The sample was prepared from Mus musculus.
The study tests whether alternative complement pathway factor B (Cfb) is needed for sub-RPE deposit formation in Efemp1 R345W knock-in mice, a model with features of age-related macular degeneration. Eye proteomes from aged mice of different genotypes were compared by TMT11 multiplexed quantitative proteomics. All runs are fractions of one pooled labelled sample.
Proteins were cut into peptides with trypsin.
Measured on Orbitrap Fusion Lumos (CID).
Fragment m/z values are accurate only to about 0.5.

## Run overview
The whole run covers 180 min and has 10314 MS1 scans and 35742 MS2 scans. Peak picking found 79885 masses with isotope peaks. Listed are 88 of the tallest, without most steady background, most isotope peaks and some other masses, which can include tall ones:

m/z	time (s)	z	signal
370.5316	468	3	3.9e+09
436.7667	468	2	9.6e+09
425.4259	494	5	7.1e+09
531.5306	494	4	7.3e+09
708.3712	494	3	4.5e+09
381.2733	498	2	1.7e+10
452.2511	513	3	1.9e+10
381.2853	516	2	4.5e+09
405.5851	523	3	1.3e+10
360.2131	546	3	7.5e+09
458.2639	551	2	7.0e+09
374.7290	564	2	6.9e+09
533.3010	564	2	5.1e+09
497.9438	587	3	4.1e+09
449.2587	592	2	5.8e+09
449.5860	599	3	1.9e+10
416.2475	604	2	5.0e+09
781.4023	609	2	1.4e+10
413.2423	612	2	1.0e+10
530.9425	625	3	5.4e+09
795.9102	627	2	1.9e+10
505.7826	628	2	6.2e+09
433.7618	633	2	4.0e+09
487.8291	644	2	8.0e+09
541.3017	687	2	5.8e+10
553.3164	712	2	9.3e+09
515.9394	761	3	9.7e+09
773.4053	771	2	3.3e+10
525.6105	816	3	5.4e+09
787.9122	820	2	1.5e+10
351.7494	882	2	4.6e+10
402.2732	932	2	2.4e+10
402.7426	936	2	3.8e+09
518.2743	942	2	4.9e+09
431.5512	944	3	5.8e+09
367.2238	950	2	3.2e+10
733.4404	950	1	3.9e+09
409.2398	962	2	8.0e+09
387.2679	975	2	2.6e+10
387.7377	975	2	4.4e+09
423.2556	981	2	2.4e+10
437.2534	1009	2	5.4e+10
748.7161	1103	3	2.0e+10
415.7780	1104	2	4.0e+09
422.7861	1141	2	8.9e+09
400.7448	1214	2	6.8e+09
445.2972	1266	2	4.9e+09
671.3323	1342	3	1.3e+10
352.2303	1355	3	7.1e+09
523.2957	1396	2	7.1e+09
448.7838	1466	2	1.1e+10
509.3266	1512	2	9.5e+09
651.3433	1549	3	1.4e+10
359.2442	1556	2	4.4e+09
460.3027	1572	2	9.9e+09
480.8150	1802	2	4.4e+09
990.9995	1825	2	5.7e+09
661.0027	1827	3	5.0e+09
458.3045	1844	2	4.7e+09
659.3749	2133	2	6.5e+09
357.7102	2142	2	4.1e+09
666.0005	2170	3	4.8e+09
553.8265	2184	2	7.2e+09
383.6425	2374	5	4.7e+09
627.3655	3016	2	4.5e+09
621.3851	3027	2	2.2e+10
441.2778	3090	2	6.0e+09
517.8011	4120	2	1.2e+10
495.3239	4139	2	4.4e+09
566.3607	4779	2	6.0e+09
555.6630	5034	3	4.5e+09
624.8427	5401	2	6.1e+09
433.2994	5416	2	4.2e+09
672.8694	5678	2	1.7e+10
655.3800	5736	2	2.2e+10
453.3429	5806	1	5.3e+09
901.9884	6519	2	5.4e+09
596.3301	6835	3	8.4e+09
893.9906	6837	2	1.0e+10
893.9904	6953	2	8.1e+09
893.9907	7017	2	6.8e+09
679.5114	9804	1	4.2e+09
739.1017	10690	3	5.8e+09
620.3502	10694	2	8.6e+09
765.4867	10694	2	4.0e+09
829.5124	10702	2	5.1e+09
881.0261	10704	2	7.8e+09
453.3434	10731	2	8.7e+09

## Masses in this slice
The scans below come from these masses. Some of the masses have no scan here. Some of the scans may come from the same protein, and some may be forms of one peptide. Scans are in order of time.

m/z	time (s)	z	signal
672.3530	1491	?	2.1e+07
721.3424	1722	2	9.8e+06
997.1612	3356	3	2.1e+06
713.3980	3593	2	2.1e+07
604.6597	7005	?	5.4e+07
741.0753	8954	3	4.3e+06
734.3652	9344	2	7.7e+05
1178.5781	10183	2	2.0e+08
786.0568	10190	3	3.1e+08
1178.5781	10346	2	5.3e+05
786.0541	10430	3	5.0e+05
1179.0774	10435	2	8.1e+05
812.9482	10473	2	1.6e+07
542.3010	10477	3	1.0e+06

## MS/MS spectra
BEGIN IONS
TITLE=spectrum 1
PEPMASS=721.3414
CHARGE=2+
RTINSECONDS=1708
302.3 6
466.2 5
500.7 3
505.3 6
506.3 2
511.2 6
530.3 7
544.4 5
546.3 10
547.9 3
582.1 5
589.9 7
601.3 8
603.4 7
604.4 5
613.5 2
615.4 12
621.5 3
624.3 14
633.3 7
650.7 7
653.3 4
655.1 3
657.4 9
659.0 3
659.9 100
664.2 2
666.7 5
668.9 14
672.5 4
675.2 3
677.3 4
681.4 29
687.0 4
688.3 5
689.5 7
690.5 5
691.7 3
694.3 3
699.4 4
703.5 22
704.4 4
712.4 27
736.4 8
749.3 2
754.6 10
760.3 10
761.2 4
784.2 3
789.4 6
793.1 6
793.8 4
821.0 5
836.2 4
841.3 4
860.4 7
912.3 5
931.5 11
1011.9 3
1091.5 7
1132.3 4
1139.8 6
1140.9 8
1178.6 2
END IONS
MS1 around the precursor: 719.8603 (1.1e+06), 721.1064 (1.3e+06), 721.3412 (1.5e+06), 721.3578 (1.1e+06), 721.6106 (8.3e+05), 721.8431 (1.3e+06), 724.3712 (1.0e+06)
Fragment matches: 511.2 is y(5) | 582.1 is y(6) +A | 653.3 is y(7) +A | 841.3 is y(9) +ST | 912.3 is y(10) +A | 530.3 is b(3) +[TMT6plex]-SNV | 601.3 is b(4) +A | 688.3 is b(5) +S | 789.4 is b(6) +T | 860.4 is b(7) +A | 931.5 is b(8) +A | 1091.5 is b(9) +C[Carbamidomethyl] | 1178.6 is b(10) +S | 712.4 is p-18^2+
Call: [TMT6plex]-SNVASTAAC[Carbamidomethyl]SSAS
Reliability: secure, 99%
Source protein: Alpha-internexin (Ina, P46660)

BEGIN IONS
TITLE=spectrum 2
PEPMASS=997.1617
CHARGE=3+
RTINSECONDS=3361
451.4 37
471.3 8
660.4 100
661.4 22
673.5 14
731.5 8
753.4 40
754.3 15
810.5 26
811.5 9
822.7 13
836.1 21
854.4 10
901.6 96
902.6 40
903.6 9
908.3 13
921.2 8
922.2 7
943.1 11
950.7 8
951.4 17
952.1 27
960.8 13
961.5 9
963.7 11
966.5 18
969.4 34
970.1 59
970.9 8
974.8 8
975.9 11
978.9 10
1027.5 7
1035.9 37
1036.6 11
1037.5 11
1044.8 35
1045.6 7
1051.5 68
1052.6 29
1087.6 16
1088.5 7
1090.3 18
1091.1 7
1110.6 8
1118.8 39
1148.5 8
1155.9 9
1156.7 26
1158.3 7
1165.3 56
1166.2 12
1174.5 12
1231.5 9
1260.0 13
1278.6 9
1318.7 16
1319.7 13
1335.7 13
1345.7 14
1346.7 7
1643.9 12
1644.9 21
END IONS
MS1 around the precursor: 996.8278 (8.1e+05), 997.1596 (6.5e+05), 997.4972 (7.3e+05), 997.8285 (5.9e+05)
Fragment matches: no ion series assigned
Call: no reliable match

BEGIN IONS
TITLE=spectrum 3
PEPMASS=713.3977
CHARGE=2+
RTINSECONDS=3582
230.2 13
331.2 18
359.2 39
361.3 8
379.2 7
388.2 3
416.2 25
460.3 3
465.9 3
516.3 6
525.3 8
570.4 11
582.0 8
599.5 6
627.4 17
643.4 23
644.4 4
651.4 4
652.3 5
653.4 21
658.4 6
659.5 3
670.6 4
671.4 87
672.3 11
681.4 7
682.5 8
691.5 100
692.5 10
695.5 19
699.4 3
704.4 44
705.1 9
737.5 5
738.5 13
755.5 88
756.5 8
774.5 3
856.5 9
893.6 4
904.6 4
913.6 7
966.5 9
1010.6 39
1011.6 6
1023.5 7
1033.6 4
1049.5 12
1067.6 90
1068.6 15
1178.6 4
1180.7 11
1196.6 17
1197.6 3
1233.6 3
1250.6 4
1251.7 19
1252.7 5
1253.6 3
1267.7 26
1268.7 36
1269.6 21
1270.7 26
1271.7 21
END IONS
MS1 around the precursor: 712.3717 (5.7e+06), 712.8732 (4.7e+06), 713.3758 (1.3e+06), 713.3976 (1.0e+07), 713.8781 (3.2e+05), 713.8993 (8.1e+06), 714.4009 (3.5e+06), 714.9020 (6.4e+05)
Fragment matches: 460.3 is y(4) | 658.4 is y(6) +PT | 755.5 is y(7) +P | 856.5 is y(8) +T | 913.6 is y(9) +G | 1010.6 is y(10) +P | 1067.6 is y(11) +G | 416.2 is b(2) +[TMT6plex]-EG | 570.4 is b(4) +PG | 671.4 is b(5) +T | 966.5 is b(8) +PPT | 1180.7 is b(10) +TL | 1251.7 is b(11) +A | 737.5 is y(7)-18 | 738.5 is y(7)-17 | 653.4 is b(5)-18 | 1233.6 is b(11)-18 | 331.2 is a(1) | 388.2 is a(2) | 643.4 is a(5) | 359.2 is y(3) or b(1) | 1049.5 is b(9)-18 or y(11)-18 | 704.4 is p-18^2+ | 659.5 is y(6) 13C | 672.3 is b(5) 13C | 756.5 is y(7) 13C | 1011.6 is y(10) 13C | 1068.6 is y(11) 13C | 1252.7 is b(11) 13C
Call: [TMT6plex]-EGPGTPPTTLAR
Reliability: secure, 99%
Source protein: Membrane-associated phosphatidylinositol transfer protein 1 (Pitpnm1, O35954)

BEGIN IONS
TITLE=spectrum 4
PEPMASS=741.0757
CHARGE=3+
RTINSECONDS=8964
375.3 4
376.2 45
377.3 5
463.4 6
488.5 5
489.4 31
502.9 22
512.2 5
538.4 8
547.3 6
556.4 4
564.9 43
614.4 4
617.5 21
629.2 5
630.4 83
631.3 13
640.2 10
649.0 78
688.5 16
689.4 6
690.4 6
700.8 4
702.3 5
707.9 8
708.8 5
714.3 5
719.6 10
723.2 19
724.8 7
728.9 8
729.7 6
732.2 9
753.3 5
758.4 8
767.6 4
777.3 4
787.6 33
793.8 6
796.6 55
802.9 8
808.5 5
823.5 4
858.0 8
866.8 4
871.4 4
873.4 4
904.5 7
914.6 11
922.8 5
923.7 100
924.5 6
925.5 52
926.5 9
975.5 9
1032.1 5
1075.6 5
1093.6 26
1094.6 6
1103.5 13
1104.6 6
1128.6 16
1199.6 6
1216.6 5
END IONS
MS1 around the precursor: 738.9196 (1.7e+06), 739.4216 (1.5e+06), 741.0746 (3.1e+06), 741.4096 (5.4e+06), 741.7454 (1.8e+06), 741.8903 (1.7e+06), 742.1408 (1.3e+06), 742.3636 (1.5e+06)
Fragment matches: 376.2 is y(1) +K[TMT6plex] | 489.4 is y(2) +L | 617.5 is y(3) +Q | 688.5 is y(4) +A | 1128.6 is y(8) | 564.9 is y(8)^2+ | 1199.6 is y(9) +A | 649.0 is y(10)^2+ +P | 796.6 is y(13)^2+ +PPT | 630.4 is b(4) | 925.5 is b(7) +PPT | 1093.6 is b(9) +PA | 547.3 is b(9)^2+ | 802.9 is b(14)^2+ | 923.7 is b(16)^2+ +QL | 787.6 is y(13)-18^2+ | 502.9 is b(8)-18^2+ | 1075.6 is b(9)-18 | 538.4 is b(9)-18^2+ | 858.0 is b(15)-18^2+ | 914.6 is b(16)-18^2+ | 377.3 is y(1) 13C | 631.3 is b(4) 13C | 689.4 is y(4) 13C | 926.5 is b(7) 13C | 1094.6 is b(9) 13C
Call: [TMT6plex]-EEAAPPTPAPDDLAQLK[TMT6plex]
Reliability: secure, 99%
Source protein: Protein LYRIC (Mtdh, Q80WJ7)

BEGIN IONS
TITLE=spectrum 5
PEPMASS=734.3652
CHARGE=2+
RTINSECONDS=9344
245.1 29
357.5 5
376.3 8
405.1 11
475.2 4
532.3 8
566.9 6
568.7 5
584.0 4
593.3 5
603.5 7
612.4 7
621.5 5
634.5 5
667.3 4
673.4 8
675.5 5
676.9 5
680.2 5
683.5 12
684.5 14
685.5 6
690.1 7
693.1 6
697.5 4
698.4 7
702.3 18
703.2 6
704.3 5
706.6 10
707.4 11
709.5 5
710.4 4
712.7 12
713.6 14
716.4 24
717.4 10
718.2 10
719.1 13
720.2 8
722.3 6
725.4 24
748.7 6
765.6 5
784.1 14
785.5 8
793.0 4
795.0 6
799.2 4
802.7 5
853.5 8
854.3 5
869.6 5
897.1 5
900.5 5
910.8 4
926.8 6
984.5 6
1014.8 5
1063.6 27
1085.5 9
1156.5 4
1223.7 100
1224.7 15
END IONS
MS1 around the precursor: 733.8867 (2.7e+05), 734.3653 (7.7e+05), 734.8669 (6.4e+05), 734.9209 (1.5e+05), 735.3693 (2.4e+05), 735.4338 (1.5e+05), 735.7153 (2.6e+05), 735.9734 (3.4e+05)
Fragment matches: 245.1 is y(2) +PE | 405.1 is y(3) +C[Carbamidomethyl] | 684.5 is b(4) | 785.5 is b(5) +T | 900.5 is b(6) +D | 1063.6 is b(7) +Y | 1223.7 is b(8) +C[Carbamidomethyl] | 725.4 is p-18^2+ | 685.5 is b(4) 13C | 1224.7 is b(8) 13C
Call: [TMT6plex]-EVLITDYC[Carbamidomethyl]PE
Reliability: secure, 99%
Source protein: Odorant-binding protein 1a (Obp1a, Q9D3H2)

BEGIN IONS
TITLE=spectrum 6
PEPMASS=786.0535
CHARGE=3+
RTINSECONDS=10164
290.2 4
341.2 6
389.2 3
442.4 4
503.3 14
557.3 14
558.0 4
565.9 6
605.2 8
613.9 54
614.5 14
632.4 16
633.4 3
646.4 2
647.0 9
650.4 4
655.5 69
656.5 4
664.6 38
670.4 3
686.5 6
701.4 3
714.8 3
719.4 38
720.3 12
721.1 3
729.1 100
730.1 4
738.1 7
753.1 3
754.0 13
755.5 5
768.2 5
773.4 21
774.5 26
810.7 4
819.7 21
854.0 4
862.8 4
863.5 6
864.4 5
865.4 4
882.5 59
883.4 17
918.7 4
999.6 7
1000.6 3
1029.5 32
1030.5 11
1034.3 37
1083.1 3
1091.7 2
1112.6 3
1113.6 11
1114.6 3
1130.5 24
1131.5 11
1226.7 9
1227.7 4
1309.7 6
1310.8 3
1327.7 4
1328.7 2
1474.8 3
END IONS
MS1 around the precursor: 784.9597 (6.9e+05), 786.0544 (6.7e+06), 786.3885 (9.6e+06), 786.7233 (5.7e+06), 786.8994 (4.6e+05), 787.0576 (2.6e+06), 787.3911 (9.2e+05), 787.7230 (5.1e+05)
Fragment matches: 290.2 is y(2) +DR | 389.2 is y(3) +V | 503.3 is y(4) +N | 632.4 is y(5) +E | 719.4 is y(6) +S | 882.5 is y(7) +Y | 1029.5 is y(8) +F | 1130.5 is y(9) +T | 565.9 is y(9)^2+ | 442.4 is b(2) +[TMT6plex]-LV | 686.5 is b(4) +DE | 773.4 is b(5) +S | 999.6 is b(7) +PE | 1113.6 is b(8) +N | 1226.7 is b(9) +L | 613.9 is b(9)^2+ | 1327.7 is b(10) +T | 664.6 is b(10)^2+ | 1474.8 is b(11) +F | 738.1 is b(11)^2+ | 819.7 is b(12)^2+ +Y | 1034.3 is b(16)^2+ | 1091.7 is b(17)^2+ +D | 670.4 is y(11)-18^2+ | 1309.7 is b(10)-18 | 655.5 is b(10)-18^2+ | 729.1 is b(11)-18^2+ | 854.0 is b(13)-18^2+ | 633.4 is y(5) 13C | 720.3 is y(6) 13C | 883.4 is y(7) 13C | 1000.6 is b(7) 13C | 1030.5 is y(8) 13C | 1114.6 is b(8) 13C | 1131.5 is y(9) 13C | 1227.7 is b(9) 13C | 1310.8 is b(10)-18 13C | 1328.7 is b(10) 13C
Call: [TMT6plex]-LVDESPENLTFYSENVDR
Reliability: secure, 99%
Source protein: Odorant-binding protein 1a (Obp1a, Q9D3H2)

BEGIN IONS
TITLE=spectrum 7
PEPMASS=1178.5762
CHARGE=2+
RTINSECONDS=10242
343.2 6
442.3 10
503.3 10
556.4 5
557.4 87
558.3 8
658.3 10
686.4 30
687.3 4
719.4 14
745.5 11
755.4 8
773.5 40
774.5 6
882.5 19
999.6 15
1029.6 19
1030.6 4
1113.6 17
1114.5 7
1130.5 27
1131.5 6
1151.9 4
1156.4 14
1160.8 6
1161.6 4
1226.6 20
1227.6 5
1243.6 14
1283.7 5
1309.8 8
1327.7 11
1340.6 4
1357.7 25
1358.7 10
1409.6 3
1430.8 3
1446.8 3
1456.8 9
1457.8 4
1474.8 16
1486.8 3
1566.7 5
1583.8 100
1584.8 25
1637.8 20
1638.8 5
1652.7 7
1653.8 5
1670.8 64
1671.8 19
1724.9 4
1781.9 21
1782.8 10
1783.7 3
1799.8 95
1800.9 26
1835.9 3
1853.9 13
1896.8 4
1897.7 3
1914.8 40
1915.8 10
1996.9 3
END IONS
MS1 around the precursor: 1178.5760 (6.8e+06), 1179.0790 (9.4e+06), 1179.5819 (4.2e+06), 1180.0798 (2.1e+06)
The same neutral mass as scan 6, in a different charge state. The peaks in common include that scan's b(9), b(10), b(11), y(4), y(6), y(7), y(8) and y(9).
Fragment matches: 503.3 is y(4) | 719.4 is y(6) +SE | 882.5 is y(7) +Y | 1029.6 is y(8) +F | 1130.5 is y(9) +T | 1243.6 is y(10) +L | 1357.7 is y(11) +N | 1486.8 is y(12) +E | 1583.8 is y(13) +P | 1670.8 is y(14) +S | 1799.8 is y(15) +E | 1914.8 is y(16) +D | 343.2 is b(1) +[TMT6plex]-L | 442.3 is b(2) +V | 557.4 is b(3) +D | 686.4 is b(4) +E | 773.5 is b(5) +S | 999.6 is b(7) +PE | 1113.6 is b(8) +N | 1226.6 is b(9) +L | 1327.7 is b(10) +T | 1474.8 is b(11) +F | 1637.8 is b(12) +Y | 1724.9 is b(13) +S | 1853.9 is b(14) +E | 1340.6 is y(11)-17 | 1566.7 is y(13)-17 | 1652.7 is y(14)-18 | 1781.9 is y(15)-18 | 1896.8 is y(16)-18 | 1996.9 is y(17)-17 | 755.4 is b(5)-18 | 1309.8 is b(10)-18 | 1456.8 is b(11)-18 | 1835.9 is b(14)-18 | 658.3 is a(4) | 745.5 is a(5) | 1446.8 is a(11) | 558.3 is b(3) 13C | 687.3 is b(4) 13C | 774.5 is b(5) 13C | 1030.6 is y(8) 13C | 1114.5 is b(8) 13C | 1131.5 is y(9) 13C | 1227.6 is b(9) 13C | 1358.7 is y(11) 13C | 1584.8 is y(13) 13C | 1638.8 is b(12) 13C | 1671.8 is y(14) 13C | 1800.9 is y(15) 13C | 1915.8 is y(16) 13C
Call: [TMT6plex]-LVDESPENLTFYSENVDR
Reliability: secure, 99%
Source protein: Odorant-binding protein 1a (Obp1a, Q9D3H2)

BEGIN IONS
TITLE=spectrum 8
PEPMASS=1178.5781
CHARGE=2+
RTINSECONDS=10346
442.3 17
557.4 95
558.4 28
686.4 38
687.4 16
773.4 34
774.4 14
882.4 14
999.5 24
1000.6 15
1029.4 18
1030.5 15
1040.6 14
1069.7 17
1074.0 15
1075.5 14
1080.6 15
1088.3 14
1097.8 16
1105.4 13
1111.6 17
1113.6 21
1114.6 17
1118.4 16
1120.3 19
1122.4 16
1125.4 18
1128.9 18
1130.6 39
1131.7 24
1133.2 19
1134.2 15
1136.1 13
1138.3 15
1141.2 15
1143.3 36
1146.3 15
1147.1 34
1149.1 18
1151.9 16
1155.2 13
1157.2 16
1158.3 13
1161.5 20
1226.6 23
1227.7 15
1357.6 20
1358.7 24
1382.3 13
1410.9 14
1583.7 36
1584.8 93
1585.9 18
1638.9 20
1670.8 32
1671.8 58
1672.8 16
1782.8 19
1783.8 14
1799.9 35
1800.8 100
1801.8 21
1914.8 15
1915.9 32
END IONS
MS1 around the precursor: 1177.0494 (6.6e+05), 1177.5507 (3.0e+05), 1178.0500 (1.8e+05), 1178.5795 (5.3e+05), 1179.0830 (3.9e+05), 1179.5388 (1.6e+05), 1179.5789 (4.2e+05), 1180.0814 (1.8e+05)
The same neutral mass as scan 6, at another charge, but 3 min later. The peaks in common include scan 6's b(2), b(4), b(5), b(7), b(8), y(7), y(8) and y(9).
Fragment matches: 882.4 is y(7) | 1029.4 is y(8) +F | 1130.6 is y(9) +T | 1357.6 is y(11) +NL | 1583.7 is y(13) +PE | 1670.8 is y(14) +S | 1799.9 is y(15) +E | 1914.8 is y(16) +D | 442.3 is b(2) +[TMT6plex]-LV | 557.4 is b(3) +D | 686.4 is b(4) +E | 773.4 is b(5) +S | 999.5 is b(7) +PE | 1113.6 is b(8) +N | 1782.8 is y(15)-17 | 1226.6 is b(9) or y(10)-17 | 558.4 is b(3) 13C | 687.4 is b(4) 13C | 774.4 is b(5) 13C | 1000.6 is b(7) 13C | 1030.5 is y(8) 13C | 1114.6 is b(8) 13C | 1131.7 is y(9) 13C | 1783.8 is y(15)-17 13C
Call: [TMT6plex]-LVDESPENLTFYSENVDR
Reliability: secure, 99%
Source protein: Odorant-binding protein 1a (Obp1a, Q9D3H2)

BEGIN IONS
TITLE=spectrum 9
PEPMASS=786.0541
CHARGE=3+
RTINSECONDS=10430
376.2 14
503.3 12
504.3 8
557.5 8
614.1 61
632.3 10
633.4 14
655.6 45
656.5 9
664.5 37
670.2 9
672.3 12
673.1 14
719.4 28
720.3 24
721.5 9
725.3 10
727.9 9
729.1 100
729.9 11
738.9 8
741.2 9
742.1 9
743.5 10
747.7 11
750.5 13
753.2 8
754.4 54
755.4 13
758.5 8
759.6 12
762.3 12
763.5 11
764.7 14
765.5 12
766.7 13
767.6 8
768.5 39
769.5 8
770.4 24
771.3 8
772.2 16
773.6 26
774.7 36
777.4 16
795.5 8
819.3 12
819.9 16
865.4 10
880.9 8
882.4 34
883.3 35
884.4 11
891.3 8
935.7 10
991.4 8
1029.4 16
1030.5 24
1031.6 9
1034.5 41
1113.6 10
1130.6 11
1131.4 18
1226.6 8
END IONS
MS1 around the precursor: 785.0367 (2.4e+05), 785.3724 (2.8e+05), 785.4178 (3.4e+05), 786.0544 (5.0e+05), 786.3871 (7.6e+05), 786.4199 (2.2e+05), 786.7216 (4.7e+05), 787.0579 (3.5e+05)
The same neutral mass as scan 8, at another charge. Shared peaks include scan 8's b(5), b(8), y(7), y(8) and y(9).
Fragment matches: 503.3 is y(4) | 632.3 is y(5) +E | 719.4 is y(6) +S | 882.4 is y(7) +Y | 1029.4 is y(8) +F | 1130.6 is y(9) +T | 773.6 is b(5) | 1113.6 is b(8) +PEN | 1226.6 is b(9) +L | 614.1 is b(9)^2+ | 664.5 is b(10)^2+ +T | 1034.5 is b(16)^2+ | 865.4 is y(7)-17 | 891.3 is y(15)-18^2+ | 655.6 is b(10)-18^2+ | 729.1 is b(11)-18^2+
Call: [TMT6plex]-LVDESPENLTFYSENVDR
Reliability: secure, 99%
Source protein: Odorant-binding protein 1a (Obp1a, Q9D3H2)

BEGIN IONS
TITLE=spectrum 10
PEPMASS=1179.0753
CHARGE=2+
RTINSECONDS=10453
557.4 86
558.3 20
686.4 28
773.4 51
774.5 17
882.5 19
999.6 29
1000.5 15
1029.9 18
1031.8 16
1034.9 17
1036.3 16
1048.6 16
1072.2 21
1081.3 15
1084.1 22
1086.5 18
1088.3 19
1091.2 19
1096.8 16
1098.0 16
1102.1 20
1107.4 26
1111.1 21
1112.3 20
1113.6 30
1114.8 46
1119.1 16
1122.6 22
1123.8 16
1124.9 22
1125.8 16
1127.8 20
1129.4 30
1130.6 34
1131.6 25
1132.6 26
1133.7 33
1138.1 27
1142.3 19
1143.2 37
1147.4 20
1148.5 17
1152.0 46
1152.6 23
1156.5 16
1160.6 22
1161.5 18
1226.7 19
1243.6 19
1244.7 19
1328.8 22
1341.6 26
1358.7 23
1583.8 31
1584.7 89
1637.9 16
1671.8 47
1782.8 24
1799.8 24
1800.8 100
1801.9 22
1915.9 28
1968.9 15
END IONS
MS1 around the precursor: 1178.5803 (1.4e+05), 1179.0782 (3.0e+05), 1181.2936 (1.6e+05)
Relative to scan 8, this peptide measures about 0.99 Da heavier. The peaks in common include scan 8's b(3), b(4), b(5), b(7), y(7) and y(9).
Fragment matches: 882.5 is y(7) | 1130.6 is y(9) +TF | 1243.6 is y(10) +L | 1358.7 is y(11) +N[Deamidated] | 1584.7 is y(13) +PE | 1671.8 is y(14) +S | 1800.8 is y(15) +E | 1915.9 is y(16) +D | 557.4 is b(3) +[TMT6plex]-LVD | 686.4 is b(4) +E | 773.4 is b(5) +S | 999.6 is b(7) +PE | 1328.8 is b(10) +N[Deamidated]LT | 1968.9 is b(15) | 1113.6 is y(9)-17 | 1782.8 is y(15)-18 | 558.3 is b(3) 13C | 774.5 is b(5) 13C | 1000.5 is b(7) 13C | 1131.6 is y(9) 13C | 1244.7 is y(10) 13C | 1801.9 is y(15) 13C
Call: [TMT6plex]-LVDESPEN[Deamidated]LTFYSENVDR
Reliability: uncertain, 55%
Could also be: [TMT6plex]-LVDESPENLTFYSEN[Deamidated]VDR (outside chance, 35%)
Source protein: Odorant-binding protein 1a (Obp1a, Q9D3H2)

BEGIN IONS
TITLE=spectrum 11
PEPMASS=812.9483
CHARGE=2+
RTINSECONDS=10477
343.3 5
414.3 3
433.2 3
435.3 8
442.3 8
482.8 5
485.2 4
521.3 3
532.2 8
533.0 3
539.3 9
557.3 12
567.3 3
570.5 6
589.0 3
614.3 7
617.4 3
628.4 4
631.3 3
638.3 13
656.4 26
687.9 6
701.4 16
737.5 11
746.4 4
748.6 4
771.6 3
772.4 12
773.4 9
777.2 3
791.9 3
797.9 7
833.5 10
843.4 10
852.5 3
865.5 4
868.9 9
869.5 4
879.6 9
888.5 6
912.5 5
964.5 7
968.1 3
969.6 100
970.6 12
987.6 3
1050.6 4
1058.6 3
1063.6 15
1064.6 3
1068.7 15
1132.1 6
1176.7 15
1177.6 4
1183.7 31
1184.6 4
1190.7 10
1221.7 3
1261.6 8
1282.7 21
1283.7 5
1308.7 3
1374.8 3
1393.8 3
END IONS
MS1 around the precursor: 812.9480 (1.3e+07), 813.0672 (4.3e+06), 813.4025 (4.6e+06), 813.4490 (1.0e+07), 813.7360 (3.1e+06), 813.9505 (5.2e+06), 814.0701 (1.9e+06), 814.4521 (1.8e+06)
Fragment matches: 435.3 is y(3) +FLR | 888.5 is y(8) | 987.6 is y(9) +V | 1221.7 is y(11) +YA | 1308.7 is y(12) +S | 567.3 is b(3) +[TMT6plex]-SSY | 638.3 is b(4) +A | 737.5 is b(5) +V | 879.6 is b(7) +AA | 1190.7 is b(10) +PVD | 532.2 is y(4)-18 | 631.3 is y(5)-18 | 969.6 is y(9)-18 | 539.3 is a(3)
Call: [TMT6plex]-SSYAVAAPVDFLR
Reliability: secure, 99%
Source protein: Membrane-associated phosphatidylinositol transfer protein 1 (Pitpnm1, O35954)

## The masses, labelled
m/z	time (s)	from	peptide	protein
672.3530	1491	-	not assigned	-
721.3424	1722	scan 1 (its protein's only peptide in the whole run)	[TMT6plex]-SNVASTAAC[Carbamidomethyl]SSAS	Ina (rests on one peptide)
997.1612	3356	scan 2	not assigned	-
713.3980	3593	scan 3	[TMT6plex]-EGPGTPPTTLAR	Pitpnm1
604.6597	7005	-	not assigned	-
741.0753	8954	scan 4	[TMT6plex]-EEAAPPTPAPDDLAQLK[TMT6plex]	Mtdh
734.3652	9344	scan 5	[TMT6plex]-EVLITDYC[Carbamidomethyl]PE	Obp1a
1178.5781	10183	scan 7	[TMT6plex]-LVDESPENLTFYSENVDR	Obp1a
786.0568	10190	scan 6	[TMT6plex]-LVDESPENLTFYSENVDR	Obp1a
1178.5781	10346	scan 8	[TMT6plex]-LVDESPENLTFYSENVDR	Obp1a
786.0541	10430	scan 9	[TMT6plex]-LVDESPENLTFYSENVDR	Obp1a
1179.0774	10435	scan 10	[TMT6plex]-LVDESPEN[Deamidated]LTFYSENVDR (site uncertain)	Obp1a
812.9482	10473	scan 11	[TMT6plex]-SSYAVAAPVDFLR	Pitpnm1
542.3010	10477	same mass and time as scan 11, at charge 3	[TMT6plex]-SSYAVAAPVDFLR	Pitpnm1

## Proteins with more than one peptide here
- Scans 3 and 11: 2 peptides of Membrane-associated phosphatidylinositol transfer protein 1 (Pitpnm1, O35954). These scans cover residues 1189-1201 and 1218-1229 of its 1243 residues.
- Scans 5, 6, 7, 8, 9 and 10: 2 peptides of Odorant-binding protein 1a (Obp1a, Q9D3H2). These scans cover residues 97-114 and 154-163 of its 163 residues.